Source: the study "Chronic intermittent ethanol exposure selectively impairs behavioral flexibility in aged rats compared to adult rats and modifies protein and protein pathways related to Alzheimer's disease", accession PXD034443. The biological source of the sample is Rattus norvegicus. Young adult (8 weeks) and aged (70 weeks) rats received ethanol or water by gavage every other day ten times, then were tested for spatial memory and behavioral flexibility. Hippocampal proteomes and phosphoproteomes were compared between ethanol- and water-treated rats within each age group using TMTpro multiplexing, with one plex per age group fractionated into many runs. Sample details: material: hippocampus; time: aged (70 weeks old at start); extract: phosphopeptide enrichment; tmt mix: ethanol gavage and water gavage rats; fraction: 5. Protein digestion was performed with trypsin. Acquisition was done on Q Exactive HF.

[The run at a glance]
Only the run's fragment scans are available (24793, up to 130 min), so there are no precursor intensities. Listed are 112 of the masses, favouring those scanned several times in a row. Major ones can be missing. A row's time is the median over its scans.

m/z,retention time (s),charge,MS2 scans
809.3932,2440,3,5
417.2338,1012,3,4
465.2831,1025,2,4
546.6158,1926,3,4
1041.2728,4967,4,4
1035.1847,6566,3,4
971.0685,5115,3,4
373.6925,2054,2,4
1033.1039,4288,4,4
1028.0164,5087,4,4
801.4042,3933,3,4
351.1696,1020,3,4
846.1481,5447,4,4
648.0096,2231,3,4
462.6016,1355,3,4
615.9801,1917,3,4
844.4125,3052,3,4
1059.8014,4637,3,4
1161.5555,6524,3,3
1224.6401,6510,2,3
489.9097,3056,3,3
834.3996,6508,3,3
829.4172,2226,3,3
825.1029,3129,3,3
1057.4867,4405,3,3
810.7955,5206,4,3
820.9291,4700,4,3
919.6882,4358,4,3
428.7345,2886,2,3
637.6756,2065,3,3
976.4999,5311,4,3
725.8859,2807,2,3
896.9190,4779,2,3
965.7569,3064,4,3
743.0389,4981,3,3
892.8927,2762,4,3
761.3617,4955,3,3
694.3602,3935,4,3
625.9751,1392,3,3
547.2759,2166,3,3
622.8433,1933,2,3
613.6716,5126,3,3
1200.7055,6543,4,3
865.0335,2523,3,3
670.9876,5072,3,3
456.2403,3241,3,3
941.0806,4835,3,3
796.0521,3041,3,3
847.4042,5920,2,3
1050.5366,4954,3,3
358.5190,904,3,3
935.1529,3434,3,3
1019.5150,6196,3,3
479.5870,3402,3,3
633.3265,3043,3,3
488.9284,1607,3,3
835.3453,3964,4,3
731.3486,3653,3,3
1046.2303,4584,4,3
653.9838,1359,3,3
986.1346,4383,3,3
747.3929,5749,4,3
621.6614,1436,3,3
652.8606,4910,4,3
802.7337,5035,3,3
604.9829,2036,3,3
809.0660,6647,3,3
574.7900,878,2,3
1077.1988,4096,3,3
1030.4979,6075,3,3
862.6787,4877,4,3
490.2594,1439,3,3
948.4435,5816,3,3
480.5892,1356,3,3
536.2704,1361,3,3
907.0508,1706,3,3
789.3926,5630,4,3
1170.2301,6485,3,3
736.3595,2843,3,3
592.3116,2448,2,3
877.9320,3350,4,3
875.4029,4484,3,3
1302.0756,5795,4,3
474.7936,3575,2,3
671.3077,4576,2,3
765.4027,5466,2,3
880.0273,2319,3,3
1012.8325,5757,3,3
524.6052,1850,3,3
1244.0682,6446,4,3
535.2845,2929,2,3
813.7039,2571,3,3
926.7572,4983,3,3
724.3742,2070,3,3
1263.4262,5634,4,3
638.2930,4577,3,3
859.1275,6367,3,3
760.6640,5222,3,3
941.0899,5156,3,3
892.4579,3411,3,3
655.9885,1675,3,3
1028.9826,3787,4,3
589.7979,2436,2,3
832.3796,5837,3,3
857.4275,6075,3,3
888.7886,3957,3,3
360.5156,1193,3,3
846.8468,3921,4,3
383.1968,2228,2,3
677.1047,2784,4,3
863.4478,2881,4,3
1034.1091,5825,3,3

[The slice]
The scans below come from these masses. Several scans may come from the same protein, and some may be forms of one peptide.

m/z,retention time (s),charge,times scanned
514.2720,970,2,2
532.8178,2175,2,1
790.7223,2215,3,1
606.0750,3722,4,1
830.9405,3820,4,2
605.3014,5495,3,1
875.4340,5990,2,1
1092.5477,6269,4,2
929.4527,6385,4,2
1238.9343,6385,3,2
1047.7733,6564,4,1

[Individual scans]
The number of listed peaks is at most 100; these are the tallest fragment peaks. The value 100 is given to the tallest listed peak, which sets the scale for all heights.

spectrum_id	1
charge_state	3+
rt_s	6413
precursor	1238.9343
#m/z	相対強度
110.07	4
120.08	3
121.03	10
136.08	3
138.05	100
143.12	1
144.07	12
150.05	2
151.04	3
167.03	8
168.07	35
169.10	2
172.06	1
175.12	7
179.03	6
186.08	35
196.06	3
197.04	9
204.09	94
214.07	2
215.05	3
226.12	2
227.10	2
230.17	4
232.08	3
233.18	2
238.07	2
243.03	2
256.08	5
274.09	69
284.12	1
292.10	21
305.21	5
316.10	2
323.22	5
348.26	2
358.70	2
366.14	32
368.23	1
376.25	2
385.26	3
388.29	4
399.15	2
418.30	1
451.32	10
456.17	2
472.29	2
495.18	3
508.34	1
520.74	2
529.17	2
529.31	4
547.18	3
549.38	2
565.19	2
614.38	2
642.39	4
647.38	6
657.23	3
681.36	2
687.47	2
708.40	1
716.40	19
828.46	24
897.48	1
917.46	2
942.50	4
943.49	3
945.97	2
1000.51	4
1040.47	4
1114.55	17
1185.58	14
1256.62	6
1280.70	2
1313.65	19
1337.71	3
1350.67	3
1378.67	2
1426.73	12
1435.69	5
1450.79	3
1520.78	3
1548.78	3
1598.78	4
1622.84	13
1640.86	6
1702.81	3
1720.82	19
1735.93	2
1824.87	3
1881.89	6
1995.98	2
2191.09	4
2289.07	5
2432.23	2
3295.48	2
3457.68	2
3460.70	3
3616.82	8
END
Assignment: [TMTpro]-ARDS[Phospho]PEPAGLGIGDIGPEGDLGAAGGGDGELGSPLR
Estimated probability: 0.99
Other possibilities: none found
Matched peaks: [(828.46, "y(8)"), (1720.82, "b(14)"), (716.40, "b(4)-H3PO4"), (1313.65, "y(15)"), (1114.55, "y(12)"), (1185.58, "y(13)"), (1622.84, "b(14)-H3PO4"), (1426.73, "y(16)"), (175.12, "y(1)"), (1881.89, "y(21)"), (647.38, "b(3)"), (1256.62, "y(14)"), (1435.69, "b(11)"), (2289.07, "b(20)"), (305.21, "cleaved tag"), (942.50, "b(6)-H3PO4"), (1040.47, "b(6)"), (642.39, "y(6)"), (1598.78, "y(18)"), (529.31, "y(5)"), (1000.51, "y(10)"), (2191.09, "b(20)-H3PO4"), (1350.67, "a(10)"), (1337.71, "b(11)-H3PO4"), (943.49, "y(9)"), (1824.87, "y(20)"), (385.26, "y(3)"), (1450.79, "b(12)-H3PO4"), (1702.81, "b(14)-H2O"), (1548.78, "b(12)"), (1520.78, "a(12)"), (1378.67, "b(10)"), (520.74, "b(6)^2"), (1735.93, "b(15)-H3PO4"), (399.15, "int. PEGD"), (1280.70, "b(10)-H3PO4"), (226.12, "int. PAG"), (348.26, "a(1)"), (358.70, "b(4)-H3PO4^2"), (2432.23, "b(23)-H3PO4"), (917.46, "b(15)^2"), (945.97, "b(16)^2"), (376.25, "b(1)"), (472.29, "y(4)"), (284.12, "int. GPE"), (368.23, "y(3)-NH3")]

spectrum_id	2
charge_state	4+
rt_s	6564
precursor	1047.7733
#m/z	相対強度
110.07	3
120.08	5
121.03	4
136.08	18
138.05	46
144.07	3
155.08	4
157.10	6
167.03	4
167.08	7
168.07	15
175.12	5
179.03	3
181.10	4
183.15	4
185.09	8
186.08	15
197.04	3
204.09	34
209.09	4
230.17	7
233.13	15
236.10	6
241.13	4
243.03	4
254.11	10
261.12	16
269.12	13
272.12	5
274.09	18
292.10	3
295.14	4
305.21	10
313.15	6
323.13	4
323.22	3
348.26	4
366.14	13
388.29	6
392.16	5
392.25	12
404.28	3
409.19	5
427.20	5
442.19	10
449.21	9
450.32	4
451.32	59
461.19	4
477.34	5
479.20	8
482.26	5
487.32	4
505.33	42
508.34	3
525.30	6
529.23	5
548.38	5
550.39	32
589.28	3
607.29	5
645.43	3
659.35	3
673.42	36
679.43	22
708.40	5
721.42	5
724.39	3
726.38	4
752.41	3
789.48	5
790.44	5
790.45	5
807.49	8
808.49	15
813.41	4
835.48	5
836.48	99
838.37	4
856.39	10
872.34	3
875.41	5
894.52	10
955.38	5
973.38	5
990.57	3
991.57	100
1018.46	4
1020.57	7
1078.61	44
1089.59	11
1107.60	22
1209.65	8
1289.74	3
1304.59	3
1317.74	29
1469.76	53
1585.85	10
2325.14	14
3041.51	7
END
Assignment: [TMTpro]-SIPAYPSSPLPGNPT[Phospho]PPMTPSSSAPYMSPSQEVK[TMTpro]
Estimated probability: 0.55
Other possibilities: [TMTpro]-SIPAYPSSPLPGNPTPPMT[Phospho]PSSSAPYMSPSQEVK[TMTpro] 0.20; [TMTpro]-SIPAYPSSPLPGNPTPPMTPS[Phospho]SSAPYMSPSQEVK[TMTpro] 0.05; [TMTpro]-SIPAYPSSPLPGNPTPPMTPSSS[Phospho]APYMSPSQEVK[TMTpro] 0.05
Matched peaks (best match): [(991.57, "y(6)"), (836.48, "b(5)"), (451.32, "y(1)"), (1469.76, "y(10)"), (1078.61, "y(7)"), (505.33, "b(2)"), (673.42, "b(4)"), (550.39, "y(2)"), (1317.74, "b(10)"), (1107.60, "b(8)"), (679.43, "y(3)"), (136.08, "imm Y"), (261.12, "int. YP"), (233.13, "int. YP-CO"), (808.49, "a(5)"), (2325.14, "y(19)"), (269.12, "int. PGN"), (392.25, "b(1)"), (1089.59, "b(8)-H2O"), (254.11, "int. PSS-H2O"), (1585.85, "b(13)"), (894.52, "y(5)"), (305.21, "cleaved tag"), (442.19, "int. PSQE"), (185.09, "int. PS"), (807.49, "y(4)"), (479.20, "int. PYMS"), (1209.65, "y(8)"), (1020.57, "b(7)"), (167.08, "int. PS-H2O"), (313.15, "int. PSQ"), (157.10, "int. PS-CO"), (272.12, "int. PSS"), (477.34, "a(2)"), (392.16, "int. PYM"), (427.20, "int. PPMT"), (789.48, "y(4)-H2O"), (482.26, "int. PSSPL"), (726.38, "y(10)-H2O^2"), (487.32, "b(2)-H2O"), (295.14, "int. PSQ-H2O"), (155.08, "int. PG"), (1289.74, "a(10)"), (645.43, "a(4)")]

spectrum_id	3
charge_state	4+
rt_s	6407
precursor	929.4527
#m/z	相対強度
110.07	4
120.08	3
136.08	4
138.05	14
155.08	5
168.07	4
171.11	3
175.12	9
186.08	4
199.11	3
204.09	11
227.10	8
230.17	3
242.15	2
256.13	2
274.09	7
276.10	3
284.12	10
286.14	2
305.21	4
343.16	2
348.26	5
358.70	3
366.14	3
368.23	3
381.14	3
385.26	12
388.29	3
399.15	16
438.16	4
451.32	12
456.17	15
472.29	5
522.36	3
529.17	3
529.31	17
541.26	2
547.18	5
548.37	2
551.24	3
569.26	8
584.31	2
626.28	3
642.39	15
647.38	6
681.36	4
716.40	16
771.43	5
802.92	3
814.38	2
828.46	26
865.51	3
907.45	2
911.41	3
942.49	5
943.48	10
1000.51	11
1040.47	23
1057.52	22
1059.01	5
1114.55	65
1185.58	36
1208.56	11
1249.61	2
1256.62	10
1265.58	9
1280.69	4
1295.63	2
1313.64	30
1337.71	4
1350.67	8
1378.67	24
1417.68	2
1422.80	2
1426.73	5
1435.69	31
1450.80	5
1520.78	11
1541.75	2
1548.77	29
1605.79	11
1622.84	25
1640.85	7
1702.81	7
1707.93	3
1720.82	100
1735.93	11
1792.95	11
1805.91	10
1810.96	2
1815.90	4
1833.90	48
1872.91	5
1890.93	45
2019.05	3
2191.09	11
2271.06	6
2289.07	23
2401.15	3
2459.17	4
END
The same neutral mass as scan 1, at another charge and at about the same time. Shared peaks include scan 1's y(8), y(9), y(10), y(12), y(13), y(14), y(15) and y(16).
Assignment: [TMTpro]-ARDS[Phospho]PEPAGLGIGDIGPEGDLGAAGGGDGELGSPLR
Estimated probability: 0.99
Other possibilities: none found
Matched peaks: [(1720.82, "b(14)"), (1114.55, "y(12)"), (1833.90, "b(15)"), (1890.93, "b(16)"), (1185.58, "y(13)"), (1435.69, "b(11)"), (1313.64, "y(15)"), (1548.77, "b(12)"), (828.46, "y(8)"), (1622.84, "b(14)-H3PO4"), (1378.67, "b(10)"), (1040.47, "b(6)"), (2289.07, "b(20)"), (1057.52, "y(11)"), (529.31, "y(5)"), (399.15, "int. PEGD"), (716.40, "b(4)-H3PO4"), (642.39, "y(6)"), (385.26, "y(3)"), (1000.51, "y(10)"), (1605.79, "b(13)"), (2191.09, "b(20)-H3PO4"), (1792.95, "b(16)-H3PO4"), (1520.78, "a(12)"), (1208.56, "b(8)"), (1735.93, "b(15)-H3PO4"), (1805.91, "a(15)"), (943.48, "y(9)"), (284.12, "int. GPE"), (1256.62, "y(14)"), (175.12, "y(1)"), (1265.58, "b(9)"), (569.26, "int. PEGDLG"), (1350.67, "a(10)"), (227.10, "int. PE"), (1702.81, "b(14)-H2O"), (647.38, "b(3)"), (2271.06, "b(20)-H2O"), (472.29, "y(4)"), (1872.91, "b(16)-H2O"), (942.49, "b(6)-H3PO4"), (1059.01, "b(18)^2"), (1450.80, "b(12)-H3PO4"), (1426.73, "y(16)"), (155.08, "int. GP"), (348.26, "a(1)"), (771.43, "y(7)"), (1280.69, "b(10)-H3PO4"), (1815.90, "b(15)-H2O"), (2459.17, "b(22)"), (305.21, "cleaved tag"), (1337.71, "b(11)-H3PO4"), (2019.05, "b(18)-H3PO4"), (368.23, "y(3)-NH3"), (358.70, "b(4)-H3PO4^2"), (199.11, "int. PE-CO"), (171.11, "int. GL"), (814.38, "b(4)"), (343.16, "int. GIGD"), (1417.68, "b(11)-H2O"), (1295.63, "y(15)-H2O"), (242.15, "int. AGL"), (286.14, "int. IGD"), (584.31, "b(9)-H3PO4^2"), (1541.75, "y(17)")]

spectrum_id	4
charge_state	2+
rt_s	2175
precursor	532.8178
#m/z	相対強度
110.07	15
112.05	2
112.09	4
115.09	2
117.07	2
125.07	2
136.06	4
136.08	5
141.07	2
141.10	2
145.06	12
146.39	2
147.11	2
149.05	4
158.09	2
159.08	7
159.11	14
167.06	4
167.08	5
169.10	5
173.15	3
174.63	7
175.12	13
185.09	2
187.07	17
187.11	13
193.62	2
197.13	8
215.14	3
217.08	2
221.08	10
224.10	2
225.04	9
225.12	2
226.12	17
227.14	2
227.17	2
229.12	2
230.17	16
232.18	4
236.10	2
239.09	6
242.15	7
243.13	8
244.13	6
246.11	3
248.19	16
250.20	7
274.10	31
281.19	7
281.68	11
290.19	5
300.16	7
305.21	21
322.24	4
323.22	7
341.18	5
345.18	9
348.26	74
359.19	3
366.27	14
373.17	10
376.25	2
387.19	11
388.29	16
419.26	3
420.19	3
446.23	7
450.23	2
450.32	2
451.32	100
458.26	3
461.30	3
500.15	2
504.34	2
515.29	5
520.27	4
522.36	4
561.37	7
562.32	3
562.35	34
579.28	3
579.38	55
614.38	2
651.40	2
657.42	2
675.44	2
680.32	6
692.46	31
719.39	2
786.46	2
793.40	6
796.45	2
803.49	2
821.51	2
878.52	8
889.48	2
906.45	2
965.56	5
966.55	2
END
Assignment: VSGELQK[TMTpro]
Estimated probability: 0.99
Other possibilities: none found
Matched peaks: [(451.32, "y(1)"), (579.38, "y(2)"), (562.35, "y(2)-NH3"), (274.10, "int. SGE"), (692.46, "y(3)"), (305.21, "cleaved tag"), (226.12, "b(3)-H2O"), (159.11, "a(2)"), (187.11, "b(2)"), (387.19, "int. SGEL"), (373.17, "b(4)"), (345.18, "a(4)"), (878.52, "y(5)"), (561.37, "y(2)-H2O"), (300.16, "int. GEL"), (244.13, "b(3)"), (169.10, "b(2)-H2O"), (965.56, "y(6)"), (821.51, "y(4)"), (675.44, "y(3)-NH3")]

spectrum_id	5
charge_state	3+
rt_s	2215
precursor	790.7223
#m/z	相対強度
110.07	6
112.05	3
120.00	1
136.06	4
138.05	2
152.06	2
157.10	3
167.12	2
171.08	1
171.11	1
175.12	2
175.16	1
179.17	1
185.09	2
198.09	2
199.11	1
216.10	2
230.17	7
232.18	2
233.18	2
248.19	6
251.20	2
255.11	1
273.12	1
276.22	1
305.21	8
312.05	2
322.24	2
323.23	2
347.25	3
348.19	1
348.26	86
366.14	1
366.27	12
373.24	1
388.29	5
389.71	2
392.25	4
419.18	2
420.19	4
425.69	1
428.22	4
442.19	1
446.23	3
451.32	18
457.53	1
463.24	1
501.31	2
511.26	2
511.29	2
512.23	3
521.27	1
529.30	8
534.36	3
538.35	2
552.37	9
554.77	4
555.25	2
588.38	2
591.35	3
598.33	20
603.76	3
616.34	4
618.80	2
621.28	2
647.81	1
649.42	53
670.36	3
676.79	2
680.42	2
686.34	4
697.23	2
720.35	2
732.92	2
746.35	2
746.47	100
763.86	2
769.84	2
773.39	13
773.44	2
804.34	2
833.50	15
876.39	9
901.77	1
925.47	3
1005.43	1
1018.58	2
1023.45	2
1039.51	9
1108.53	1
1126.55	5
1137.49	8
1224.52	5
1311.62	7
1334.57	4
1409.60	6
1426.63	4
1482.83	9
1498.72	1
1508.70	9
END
Assignment: [TMTpro]-SHS[Phospho]PTENSQGQSPPTK[TMTpro]
Estimated probability: 0.98
Other possibilities: none found
Matched peaks: [(746.47, "y(4)"), (649.42, "y(3)"), (598.33, "b(3)-H3PO4"), (451.32, "y(1)"), (833.50, "y(5)"), (552.37, "y(2)"), (876.39, "b(5)-H2O"), (1039.51, "b(7)-H3PO4"), (1137.49, "b(7)"), (529.30, "b(2)"), (305.21, "cleaved tag"), (1311.62, "b(10)-H3PO4"), (1409.60, "b(10)"), (110.07, "imm H"), (1224.52, "b(8)"), (1126.55, "b(8)-H3PO4"), (392.25, "b(1)"), (1334.57, "b(9)-H2O"), (603.76, "b(8)-H2O^2"), (534.36, "y(2)-H2O"), (157.10, "int. SP-CO"), (925.47, "b(6)-H3PO4"), (512.23, "b(6)^2"), (1023.45, "b(6)"), (1018.58, "y(7)"), (185.09, "int. SP"), (804.34, "b(12)-NH3^2"), (198.09, "int. SQ-H2O"), (511.29, "b(2)-H2O"), (763.86, "b(12)-H3PO4^2"), (720.35, "b(11)-H3PO4^2"), (216.10, "int. SQ"), (676.79, "b(9)^2"), (501.31, "a(2)"), (463.24, "b(6)-H3PO4^2"), (442.19, "int. PTEN"), (199.11, "int. PT"), (1005.43, "b(6)-H2O"), (255.11, "int. SQG-H2O"), (348.19, "b(4)-H3PO4^2"), (171.11, "int. PT-CO"), (273.12, "int. SQG")]

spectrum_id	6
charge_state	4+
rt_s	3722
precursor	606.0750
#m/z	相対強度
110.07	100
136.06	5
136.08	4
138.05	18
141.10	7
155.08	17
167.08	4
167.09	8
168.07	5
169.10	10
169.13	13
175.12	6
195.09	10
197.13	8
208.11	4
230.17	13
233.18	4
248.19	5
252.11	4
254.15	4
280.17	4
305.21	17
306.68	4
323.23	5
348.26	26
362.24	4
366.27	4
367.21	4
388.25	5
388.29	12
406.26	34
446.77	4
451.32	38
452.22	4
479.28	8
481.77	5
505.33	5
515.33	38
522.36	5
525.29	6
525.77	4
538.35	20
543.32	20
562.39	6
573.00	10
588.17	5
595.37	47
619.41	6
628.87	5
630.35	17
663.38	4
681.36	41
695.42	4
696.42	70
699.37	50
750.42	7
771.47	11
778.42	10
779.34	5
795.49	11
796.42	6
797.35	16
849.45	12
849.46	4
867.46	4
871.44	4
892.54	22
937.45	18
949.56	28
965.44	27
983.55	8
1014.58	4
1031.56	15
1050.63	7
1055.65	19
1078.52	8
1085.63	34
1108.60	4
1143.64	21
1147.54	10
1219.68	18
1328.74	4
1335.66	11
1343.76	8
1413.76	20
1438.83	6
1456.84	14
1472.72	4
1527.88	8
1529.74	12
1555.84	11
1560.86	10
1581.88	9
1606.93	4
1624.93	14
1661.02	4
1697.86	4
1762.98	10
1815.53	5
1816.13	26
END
Assignment: [TMTpro]-THSS[Phospho]PALSLGHGPVTGSK[TMTpro]
Estimated probability: 0.80
Other possibilities: [TMTpro]-THS[Phospho]SPALSLGHGPVTGSK[TMTpro] 0.20
Matched peaks (best match): [(110.07, "imm H"), (696.42, "y(4)"), (699.37, "b(4)-H3PO4"), (595.37, "y(3)"), (515.33, "a(2)"), (451.32, "y(1)"), (406.26, "b(1)"), (949.56, "y(7)"), (965.44, "b(6)"), (892.54, "y(6)"), (1143.64, "y(9)"), (538.35, "y(2)"), (543.32, "b(2)"), (937.45, "a(6)"), (305.21, "cleaved tag"), (155.08, "int. GP"), (630.35, "b(3)"), (797.35, "b(4)"), (1456.84, "y(12)"), (1624.93, "y(14)"), (169.13, "int. PV-CO"), (1529.74, "b(12)"), (795.49, "y(5)"), (1335.66, "b(10)"), (1147.54, "b(8)-H2O"), (195.09, "int. GH"), (169.10, "int. PA"), (1343.76, "y(11)"), (167.09, "int. GH-CO"), (1078.52, "b(7)"), (1527.88, "y(13)"), (197.13, "int. PV"), (141.10, "int. PA-CO"), (1438.83, "y(12)-H2O"), (796.42, "b(5)-H3PO4"), (779.34, "b(4)-H2O"), (628.87, "y(10)^2"), (1472.72, "b(11)"), (306.68, "b(3)-H2O^2"), (254.15, "int. GPV"), (1606.93, "y(14)-H2O"), (663.38, "y(11)-H2O^2"), (446.77, "y(6)^2"), (867.46, "b(6)-H3PO4"), (252.11, "int. GHG")]

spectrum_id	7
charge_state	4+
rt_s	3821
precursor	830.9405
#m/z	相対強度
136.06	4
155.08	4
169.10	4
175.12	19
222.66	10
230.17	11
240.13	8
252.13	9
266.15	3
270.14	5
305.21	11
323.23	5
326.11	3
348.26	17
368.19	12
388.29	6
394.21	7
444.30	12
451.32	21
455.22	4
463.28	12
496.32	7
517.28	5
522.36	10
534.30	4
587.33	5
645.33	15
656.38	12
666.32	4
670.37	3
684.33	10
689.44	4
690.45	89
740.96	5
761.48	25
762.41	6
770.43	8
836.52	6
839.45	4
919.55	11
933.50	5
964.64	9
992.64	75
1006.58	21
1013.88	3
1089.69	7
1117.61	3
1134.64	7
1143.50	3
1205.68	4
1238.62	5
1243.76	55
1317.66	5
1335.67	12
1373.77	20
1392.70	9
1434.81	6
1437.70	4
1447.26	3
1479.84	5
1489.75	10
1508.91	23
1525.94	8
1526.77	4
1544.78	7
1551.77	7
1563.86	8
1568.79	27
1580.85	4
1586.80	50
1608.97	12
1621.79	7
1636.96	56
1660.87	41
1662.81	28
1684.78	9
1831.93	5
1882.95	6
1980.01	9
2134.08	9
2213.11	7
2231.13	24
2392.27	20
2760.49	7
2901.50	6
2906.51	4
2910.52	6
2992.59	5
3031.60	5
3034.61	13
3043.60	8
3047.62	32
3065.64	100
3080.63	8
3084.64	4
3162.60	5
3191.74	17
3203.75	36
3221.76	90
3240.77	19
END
Assignment: [TMTpro]-GTPK[TMTpro]PPGPPAQPPGPPNTSS[Phospho]NPDLRR
Estimated probability: 0.85
Other possibilities: [TMTpro]-GTPK[TMTpro]PPGPPAQPPGPPNTS[Phospho]SNPDLRR 0.10; [TMTpro]-GTPK[TMTpro]PPGPPAQPPGPPNT[Phospho]SSNPDLRR 0.05
Matched peaks (best match): [(992.64, "b(4)"), (1636.96, "b(11)"), (1243.76, "b(7)"), (1586.80, "y(15)-H3PO4"), (1660.87, "prec^2"), (2231.13, "y(22)-H3PO4"), (1508.91, "b(10)"), (175.12, "y(1)"), (1335.67, "y(12)-H3PO4"), (1608.97, "a(11)"), (656.38, "y(5)"), (444.30, "y(3)"), (463.28, "b(2)"), (305.21, "cleaved tag"), (1489.75, "y(14)-H3PO4"), (222.66, "y(3)^2"), (1684.78, "y(15)"), (252.13, "int. PPG"), (1392.70, "y(13)-H3PO4"), (964.64, "a(4)"), (2134.08, "y(21)-H3PO4"), (1980.01, "y(19)-H3PO4"), (770.43, "y(6)"), (1089.69, "b(5)"), (2760.49, "y(24)-H3PO4"), (394.21, "int. PPAQ"), (1882.95, "y(18)-H3PO4"), (517.28, "int. PPGPPA"), (1238.62, "y(11)-H3PO4"), (839.45, "y(7)-H3PO4"), (266.15, "int. PPA")]

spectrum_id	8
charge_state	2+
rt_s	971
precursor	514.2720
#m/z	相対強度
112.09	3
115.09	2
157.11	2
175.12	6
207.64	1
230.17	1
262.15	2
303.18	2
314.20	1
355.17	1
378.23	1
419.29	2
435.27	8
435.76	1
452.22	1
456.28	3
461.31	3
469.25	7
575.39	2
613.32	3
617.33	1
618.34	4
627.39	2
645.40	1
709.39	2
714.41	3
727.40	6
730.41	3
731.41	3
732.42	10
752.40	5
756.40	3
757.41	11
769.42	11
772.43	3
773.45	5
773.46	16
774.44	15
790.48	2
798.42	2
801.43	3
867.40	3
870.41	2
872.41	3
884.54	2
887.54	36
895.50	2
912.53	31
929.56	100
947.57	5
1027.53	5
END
Assignment: unknown

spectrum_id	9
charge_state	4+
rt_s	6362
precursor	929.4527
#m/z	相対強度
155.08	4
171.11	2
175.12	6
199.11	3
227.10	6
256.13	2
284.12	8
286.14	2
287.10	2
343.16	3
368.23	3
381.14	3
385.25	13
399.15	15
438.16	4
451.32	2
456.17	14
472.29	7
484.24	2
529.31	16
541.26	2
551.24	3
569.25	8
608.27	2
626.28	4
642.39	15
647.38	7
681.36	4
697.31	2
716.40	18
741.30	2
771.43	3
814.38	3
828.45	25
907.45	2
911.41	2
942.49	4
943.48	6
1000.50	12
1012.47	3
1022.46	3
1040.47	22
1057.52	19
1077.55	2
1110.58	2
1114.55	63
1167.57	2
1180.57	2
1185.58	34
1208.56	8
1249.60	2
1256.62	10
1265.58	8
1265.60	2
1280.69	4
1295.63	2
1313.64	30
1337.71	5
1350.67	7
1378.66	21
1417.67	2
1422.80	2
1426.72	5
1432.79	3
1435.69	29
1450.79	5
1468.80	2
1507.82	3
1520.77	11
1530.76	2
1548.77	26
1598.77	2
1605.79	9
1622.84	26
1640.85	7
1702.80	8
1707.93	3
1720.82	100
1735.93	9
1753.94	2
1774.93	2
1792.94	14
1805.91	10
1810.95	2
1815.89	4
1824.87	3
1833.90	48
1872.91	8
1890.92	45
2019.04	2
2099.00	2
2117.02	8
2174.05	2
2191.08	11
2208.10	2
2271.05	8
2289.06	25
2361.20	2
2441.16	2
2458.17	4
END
Same precursor as scan 3. Recurring here: that scan's y(9), y(10), y(11), y(12), y(13), y(14), y(15) and y(16).
Assignment: [TMTpro]-ARDS[Phospho]PEPAGLGIGDIGPEGDLGAAGGGDGELGSPLR
Estimated probability: 0.99
Other possibilities: none found
Matched peaks: [(1720.82, "b(14)"), (1114.55, "y(12)"), (1833.90, "b(15)"), (1890.92, "b(16)"), (1185.58, "y(13)"), (1313.64, "y(15)"), (1435.69, "b(11)"), (1548.77, "b(12)"), (1622.84, "b(14)-H3PO4"), (828.45, "y(8)"), (2289.06, "b(20)"), (1040.47, "b(6)"), (1378.66, "b(10)"), (1057.52, "y(11)"), (716.40, "b(4)-H3PO4"), (529.31, "y(5)"), (642.39, "y(6)"), (399.15, "int. PEGD"), (1792.94, "b(16)-H3PO4"), (385.25, "y(3)"), (1000.50, "y(10)"), (2191.08, "b(20)-H3PO4"), (1520.77, "a(12)"), (1256.62, "y(14)"), (1805.91, "a(15)"), (1735.93, "b(15)-H3PO4"), (1605.79, "b(13)"), (284.12, "int. GPE"), (1208.56, "b(8)"), (1872.91, "b(16)-H2O"), (1702.80, "b(14)-H2O"), (2271.05, "b(20)-H2O"), (1265.58, "b(9)"), (2117.02, "b(18)"), (569.25, "int. PEGDLG"), (1350.67, "a(10)"), (647.38, "b(3)"), (472.29, "y(4)"), (943.48, "y(9)"), (227.10, "int. PE"), (175.12, "y(1)"), (1426.72, "y(16)"), (1337.71, "b(11)-H3PO4"), (1450.79, "b(12)-H3PO4"), (1815.89, "b(15)-H2O"), (155.08, "int. GP"), (942.49, "b(6)-H3PO4"), (1280.69, "b(10)-H3PO4"), (368.23, "y(3)-NH3"), (814.38, "b(4)"), (1012.47, "a(6)"), (1824.87, "y(20)"), (771.43, "y(7)"), (343.16, "int. GIGD"), (1022.46, "b(6)-H2O"), (199.11, "int. PE-CO"), (1507.82, "b(13)-H3PO4"), (2099.00, "b(18)-H2O"), (2441.16, "b(22)-H2O"), (2019.04, "b(18)-H3PO4"), (2361.20, "b(22)-H3PO4"), (2174.05, "b(19)"), (1295.63, "y(15)-H2O"), (171.11, "int. GL"), (286.14, "int. IGD"), (1265.60, "b(23)^2"), (1598.77, "y(18)"), (1530.76, "b(12)-H2O"), (1167.57, "y(13)-H2O"), (1180.57, "a(8)"), (1110.58, "b(8)-H3PO4"), (1417.67, "b(11)-H2O"), (287.10, "int. GGGD")]

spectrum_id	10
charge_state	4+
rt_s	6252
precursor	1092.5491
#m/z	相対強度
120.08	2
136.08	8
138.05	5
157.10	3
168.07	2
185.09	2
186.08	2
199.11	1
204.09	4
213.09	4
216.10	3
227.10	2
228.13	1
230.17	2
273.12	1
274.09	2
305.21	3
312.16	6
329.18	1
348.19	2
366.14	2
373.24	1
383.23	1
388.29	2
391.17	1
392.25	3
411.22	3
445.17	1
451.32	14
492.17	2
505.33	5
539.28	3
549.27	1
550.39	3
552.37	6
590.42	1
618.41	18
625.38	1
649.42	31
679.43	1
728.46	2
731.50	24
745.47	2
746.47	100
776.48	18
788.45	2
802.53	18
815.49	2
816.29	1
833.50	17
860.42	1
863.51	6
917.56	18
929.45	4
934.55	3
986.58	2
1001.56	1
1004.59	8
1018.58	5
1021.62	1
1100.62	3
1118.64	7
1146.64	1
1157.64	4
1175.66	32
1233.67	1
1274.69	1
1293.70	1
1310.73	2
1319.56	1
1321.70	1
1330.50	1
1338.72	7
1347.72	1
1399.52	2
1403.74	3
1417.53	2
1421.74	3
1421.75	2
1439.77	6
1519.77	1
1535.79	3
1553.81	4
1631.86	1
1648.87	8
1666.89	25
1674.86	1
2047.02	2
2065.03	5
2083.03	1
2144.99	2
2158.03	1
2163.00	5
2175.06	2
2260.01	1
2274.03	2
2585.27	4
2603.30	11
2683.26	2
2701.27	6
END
Against scan 5, this peptide measures about 1997.02 Da heavier. The peaks in common include scan 5's b(1), y(1), y(2), y(3), y(4), y(5) and y(7).
Assignment: [TMTpro]-SLLLADSNGYTNLPDVVQPSHS[Phospho]PTENSQGQSPPTK[TMTpro]
Estimated probability: 0.75
Other possibilities: [TMTpro]-SLLLADSNGYTNLPDVVQPS[Phospho]HSPTENSQGQSPPTK[TMTpro] 0.20
Matched peaks (best match): [(746.47, "y(4)"), (1175.66, "b(9)"), (649.42, "y(3)"), (1666.89, "b(13)"), (731.50, "b(4)"), (618.41, "b(3)"), (917.56, "b(6)"), (802.53, "b(5)"), (833.50, "y(5)"), (451.32, "y(1)"), (2603.30, "y(22)-H3PO4"), (1004.59, "b(7)"), (1648.87, "b(13)-H2O"), (136.08, "imm Y"), (1338.72, "b(10)"), (1118.64, "b(8)"), (2701.27, "y(22)"), (312.16, "int. PDV"), (552.37, "y(2)"), (1439.77, "b(11)"), (2163.00, "y(17)"), (505.33, "b(2)"), (2065.03, "y(17)-H3PO4"), (1018.58, "y(7)"), (1553.81, "b(12)"), (1157.64, "b(9)-H2O"), (213.09, "int. PD"), (539.28, "int. PDVVQ"), (1535.79, "b(12)-H2O"), (216.10, "int. TN"), (157.10, "int. PS-CO"), (411.22, "int. PDVV"), (1100.62, "b(8)-H2O"), (305.21, "cleaved tag"), (392.25, "b(1)"), (1310.73, "a(10)"), (2683.26, "y(22)-H2O"), (728.46, "y(4)-H2O"), (2144.99, "y(17)-H2O"), (815.49, "y(5)-H2O"), (2274.03, "y(18)-NH3"), (185.09, "int. PS"), (986.58, "b(7)-H2O"), (1421.75, "b(11)-H2O"), (329.18, "int. TNL"), (1233.67, "y(9)"), (1674.86, "y(13)"), (1347.72, "y(10)"), (590.42, "a(3)"), (1321.70, "b(10)-NH3"), (199.11, "int. PT"), (1001.56, "y(7)-NH3"), (228.13, "int. NL"), (1146.64, "y(8)"), (273.12, "int. SQG")]

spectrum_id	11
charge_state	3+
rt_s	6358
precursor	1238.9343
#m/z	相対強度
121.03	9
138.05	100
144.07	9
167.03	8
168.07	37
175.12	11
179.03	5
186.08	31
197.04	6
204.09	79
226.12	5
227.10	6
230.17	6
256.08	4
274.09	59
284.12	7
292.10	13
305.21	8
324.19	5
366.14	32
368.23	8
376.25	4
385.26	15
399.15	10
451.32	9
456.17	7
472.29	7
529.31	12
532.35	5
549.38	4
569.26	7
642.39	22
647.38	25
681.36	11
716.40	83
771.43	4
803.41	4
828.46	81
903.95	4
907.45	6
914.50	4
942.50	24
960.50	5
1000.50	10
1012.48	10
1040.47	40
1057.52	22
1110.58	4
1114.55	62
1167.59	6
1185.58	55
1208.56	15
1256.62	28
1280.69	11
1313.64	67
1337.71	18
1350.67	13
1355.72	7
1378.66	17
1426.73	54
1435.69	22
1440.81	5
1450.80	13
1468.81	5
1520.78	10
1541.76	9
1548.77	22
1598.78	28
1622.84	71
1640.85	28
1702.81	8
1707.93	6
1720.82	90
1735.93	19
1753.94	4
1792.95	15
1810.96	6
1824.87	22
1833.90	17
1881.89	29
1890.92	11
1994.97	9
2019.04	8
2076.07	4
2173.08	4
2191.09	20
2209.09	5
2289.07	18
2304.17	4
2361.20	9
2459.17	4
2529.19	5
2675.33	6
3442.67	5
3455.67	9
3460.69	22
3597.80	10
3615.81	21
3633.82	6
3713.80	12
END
The same precursor as scan 1. Shared peaks include that scan's y(12), y(13), y(14), y(15), y(16), y(18), y(20) and y(21).
Assignment: [TMTpro]-ARDS[Phospho]PEPAGLGIGDIGPEGDLGAAGGGDGELGSPLR
Estimated probability: 0.99
Other possibilities: none found
Matched peaks: [(1720.82, "b(14)"), (716.40, "b(4)-H3PO4"), (828.46, "y(8)"), (1622.84, "b(14)-H3PO4"), (1313.64, "y(15)"), (1114.55, "y(12)"), (1185.58, "y(13)"), (1426.73, "y(16)"), (1040.47, "b(6)"), (1881.89, "y(21)"), (1598.78, "y(18)"), (1256.62, "y(14)"), (647.38, "b(3)"), (942.50, "b(6)-H3PO4"), (1435.69, "b(11)"), (1824.87, "y(20)"), (642.39, "y(6)"), (1057.52, "y(11)"), (1548.77, "b(12)"), (2191.09, "b(20)-H3PO4"), (1735.93, "b(15)-H3PO4"), (1337.71, "b(11)-H3PO4"), (2289.07, "b(20)"), (1378.66, "b(10)"), (1833.90, "b(15)"), (1208.56, "b(8)"), (1792.95, "b(16)-H3PO4"), (385.26, "y(3)"), (1450.80, "b(12)-H3PO4"), (1350.67, "a(10)"), (529.31, "y(5)"), (1280.69, "b(10)-H3PO4"), (1890.92, "b(16)"), (175.12, "y(1)"), (1012.48, "a(6)"), (1000.50, "y(10)"), (399.15, "int. PEGD"), (1520.78, "a(12)"), (2361.20, "b(22)-H3PO4"), (1994.97, "y(22)"), (1541.76, "y(17)"), (305.21, "cleaved tag"), (1702.81, "b(14)-H2O"), (2019.04, "b(18)-H3PO4"), (368.23, "y(3)-NH3"), (569.26, "int. PEGDLG"), (284.12, "int. GPE"), (472.29, "y(4)"), (227.10, "int. PE"), (2675.33, "y(30)"), (324.19, "b(3)^2"), (532.35, "b(2)"), (226.12, "int. PAG"), (2304.17, "b(21)-H3PO4"), (2459.17, "b(22)"), (376.25, "b(1)"), (803.41, "b(13)^2"), (2076.07, "b(19)-H3PO4"), (771.43, "y(7)"), (1110.58, "b(8)-H3PO4")]

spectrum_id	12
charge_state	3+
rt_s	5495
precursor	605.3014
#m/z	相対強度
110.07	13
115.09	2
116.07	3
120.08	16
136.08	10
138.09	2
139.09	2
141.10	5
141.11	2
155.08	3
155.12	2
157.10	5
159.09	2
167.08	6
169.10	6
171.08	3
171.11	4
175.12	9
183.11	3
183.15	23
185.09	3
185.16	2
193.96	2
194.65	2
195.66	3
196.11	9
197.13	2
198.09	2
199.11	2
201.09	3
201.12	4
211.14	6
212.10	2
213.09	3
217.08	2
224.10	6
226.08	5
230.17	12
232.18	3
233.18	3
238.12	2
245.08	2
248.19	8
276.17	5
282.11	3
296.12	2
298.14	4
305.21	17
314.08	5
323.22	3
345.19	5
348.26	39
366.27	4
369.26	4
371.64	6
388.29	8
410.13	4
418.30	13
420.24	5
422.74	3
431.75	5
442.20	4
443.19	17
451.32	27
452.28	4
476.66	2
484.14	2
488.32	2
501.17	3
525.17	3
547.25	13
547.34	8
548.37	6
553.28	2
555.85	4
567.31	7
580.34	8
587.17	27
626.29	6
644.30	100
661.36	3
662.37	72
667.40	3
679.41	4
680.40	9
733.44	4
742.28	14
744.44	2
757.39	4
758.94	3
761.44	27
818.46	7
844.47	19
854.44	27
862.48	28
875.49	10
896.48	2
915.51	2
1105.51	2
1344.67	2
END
Assignment: [TMTpro]-IEDVTPIPSDS[Phospho]TR
Estimated probability: 0.90
Other possibilities: [TMTpro]-IEDVTPIPS[Phospho]DSTR 0.05
Matched peaks (best match): [(644.30, "y(6)-H3PO4"), (662.37, "b(3)"), (862.48, "b(5)"), (761.44, "b(4)"), (854.44, "y(8)-H3PO4"), (183.15, "int. PI-CO"), (844.47, "b(5)-H2O"), (305.21, "cleaved tag"), (742.28, "y(6)"), (547.25, "y(5)-H3PO4"), (418.30, "b(1)"), (175.12, "y(1)"), (547.34, "b(2)"), (167.08, "int. PS-H2O"), (211.14, "int. PI"), (371.64, "y(6)^2"), (276.17, "y(2)"), (345.19, "y(3)-H3PO4"), (157.10, "int. PS-CO"), (733.44, "a(4)"), (201.12, "int. VT"), (171.11, "int. TP-CO"), (757.39, "y(7)-H3PO4"), (183.11, "int. VT-H2O"), (185.09, "int. PS"), (245.08, "int. ED"), (199.11, "int. TP"), (217.08, "int. ED-CO")]

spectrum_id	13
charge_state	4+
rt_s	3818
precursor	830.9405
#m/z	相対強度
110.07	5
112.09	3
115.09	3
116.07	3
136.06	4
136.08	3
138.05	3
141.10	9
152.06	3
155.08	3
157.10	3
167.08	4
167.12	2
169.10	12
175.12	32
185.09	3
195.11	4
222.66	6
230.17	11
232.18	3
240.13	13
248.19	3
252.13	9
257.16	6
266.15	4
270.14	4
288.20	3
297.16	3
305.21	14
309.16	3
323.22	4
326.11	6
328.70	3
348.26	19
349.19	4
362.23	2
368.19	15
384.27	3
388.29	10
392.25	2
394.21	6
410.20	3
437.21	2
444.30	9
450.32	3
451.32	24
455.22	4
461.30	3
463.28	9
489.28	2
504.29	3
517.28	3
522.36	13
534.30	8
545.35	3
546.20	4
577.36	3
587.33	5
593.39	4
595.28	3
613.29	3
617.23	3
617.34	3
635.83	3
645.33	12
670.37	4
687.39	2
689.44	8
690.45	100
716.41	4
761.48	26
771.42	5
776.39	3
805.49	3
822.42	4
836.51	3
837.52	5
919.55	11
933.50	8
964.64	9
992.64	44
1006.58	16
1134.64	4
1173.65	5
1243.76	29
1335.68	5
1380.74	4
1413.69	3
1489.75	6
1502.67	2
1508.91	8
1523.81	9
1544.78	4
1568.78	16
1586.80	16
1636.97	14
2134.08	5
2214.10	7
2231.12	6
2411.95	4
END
Assignment: [TMTpro]-GTPK[TMTpro]PPGPPAQPPGPPNTSS[Phospho]NPDLRR
Estimated probability: 0.40
Other possibilities: [TMTpro]-GTPK[TMTpro]PPGPPAQPPGPPNTS[Phospho]SNPDLRR 0.35; [TMTpro]-GTPK[TMTpro]PPGPPAQPPGPPNT[Phospho]SSNPDLRR 0.15
Matched peaks (best match): [(992.64, "b(4)"), (175.12, "y(1)"), (1243.76, "b(7)"), (1586.80, "y(15)-H3PO4"), (1636.97, "b(11)"), (305.21, "cleaved tag"), (252.13, "int. PPG"), (444.30, "y(3)"), (463.28, "b(2)"), (964.64, "a(4)"), (1508.91, "b(10)"), (2231.12, "y(22)-H3PO4"), (1489.75, "y(14)-H3PO4"), (394.21, "int. PPAQ"), (222.66, "y(3)^2"), (1335.68, "y(12)-H3PO4"), (2134.08, "y(21)-H3PO4"), (266.15, "int. PPA"), (349.19, "int. PPGP"), (1380.74, "y(24)-H3PO4^2"), (410.20, "int. PPNT"), (517.28, "int. PPGPPA"), (297.16, "int. PAQ"), (545.35, "b(5)^2"), (112.09, "imm R-NH3"), (328.70, "y(5)^2"), (309.16, "int. PPN"), (362.23, "b(1)")]

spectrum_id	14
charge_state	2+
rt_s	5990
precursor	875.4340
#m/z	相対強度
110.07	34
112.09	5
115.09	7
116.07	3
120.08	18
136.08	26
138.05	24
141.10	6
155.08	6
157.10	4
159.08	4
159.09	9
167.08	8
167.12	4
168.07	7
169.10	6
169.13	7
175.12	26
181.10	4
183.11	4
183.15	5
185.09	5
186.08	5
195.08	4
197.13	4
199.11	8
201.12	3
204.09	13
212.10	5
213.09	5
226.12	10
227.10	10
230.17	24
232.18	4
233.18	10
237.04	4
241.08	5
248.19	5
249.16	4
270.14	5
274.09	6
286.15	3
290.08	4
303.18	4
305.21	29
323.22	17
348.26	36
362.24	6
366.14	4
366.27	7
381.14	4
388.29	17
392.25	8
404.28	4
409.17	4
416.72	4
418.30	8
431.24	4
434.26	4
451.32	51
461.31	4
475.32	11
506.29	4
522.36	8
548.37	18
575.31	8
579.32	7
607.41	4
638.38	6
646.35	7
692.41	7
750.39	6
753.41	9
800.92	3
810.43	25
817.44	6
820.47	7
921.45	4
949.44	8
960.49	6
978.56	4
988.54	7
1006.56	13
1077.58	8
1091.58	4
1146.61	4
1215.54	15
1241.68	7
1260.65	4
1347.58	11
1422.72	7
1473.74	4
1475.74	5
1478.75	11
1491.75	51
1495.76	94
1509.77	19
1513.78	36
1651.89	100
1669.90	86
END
Assignment: [TMTpro]-SNS[Phospho]AWQIYLQR
Estimated probability: 0.90
Other possibilities: none found
Matched peaks: [(305.21, "cleaved tag"), (136.08, "imm Y"), (175.12, "y(1)"), (159.09, "imm W"), (1077.58, "y(8)"), (392.25, "b(1)"), (575.31, "b(3)-H3PO4"), (820.47, "y(6)"), (692.41, "y(5)"), (646.35, "b(4)-H3PO4"), (579.32, "y(4)"), (960.49, "b(6)-H3PO4"), (112.09, "imm R-NH3"), (1146.61, "y(9)-H3PO4"), (506.29, "b(2)"), (303.18, "y(2)"), (1260.65, "y(10)-H3PO4"), (286.15, "y(2)-NH3")]

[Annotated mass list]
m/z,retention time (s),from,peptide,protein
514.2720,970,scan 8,not assigned,-
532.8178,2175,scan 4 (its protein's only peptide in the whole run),VSGELQK[TMTpro],Phpt1 (rests on one peptide)
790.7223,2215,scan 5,[TMTpro]-SHS[Phospho]PTENSQGQSPPTK[TMTpro],Mink1
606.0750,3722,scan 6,[TMTpro]-THSS[Phospho]PALSLGHGPVTGSK[TMTpro] (site uncertain),Psd2
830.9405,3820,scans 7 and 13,[TMTpro]-GTPK[TMTpro]PPGPPAQPPGPPNTSS[Phospho]NPDLRR (site uncertain),Mink1
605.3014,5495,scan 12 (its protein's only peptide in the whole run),[TMTpro]-IEDVTPIPSDS[Phospho]TR (site uncertain),Rps14 (rests on one peptide)
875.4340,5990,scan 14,[TMTpro]-SNS[Phospho]AWQIYLQR,Mink1
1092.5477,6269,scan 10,[TMTpro]-SLLLADSNGYTNLPDVVQPSHS[Phospho]PTENSQGQSPPTK[TMTpro] (site uncertain),Mink1
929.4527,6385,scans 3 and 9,[TMTpro]-ARDS[Phospho]PEPAGLGIGDIGPEGDLGAAGGGDGELGSPLR,Psd2
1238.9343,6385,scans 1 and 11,[TMTpro]-ARDS[Phospho]PEPAGLGIGDIGPEGDLGAAGGGDGELGSPLR,Psd2
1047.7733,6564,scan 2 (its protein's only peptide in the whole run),[TMTpro]-SIPAYPSSPLPGNPT[Phospho]PPMTPSSSAPYMSPSQEVK[TMTpro] (site uncertain),Zmiz2 (rests on one peptide)

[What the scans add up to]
- Scans 1, 3, 6, 9 and 11: 2 peptides of Pleckstrin and Sec7 domain containing 2 (Psd2, A0ABK0L6K1). These scans cover residues 249-284 and 806-823 of its 833 residues.
- Scans 5, 7, 10, 13 and 14: 4 peptides of Misshapen-like kinase 1 (Mink1, F1LP90). These scans cover residues 701-711, 716-741 and 901-935 of its 1336 residues.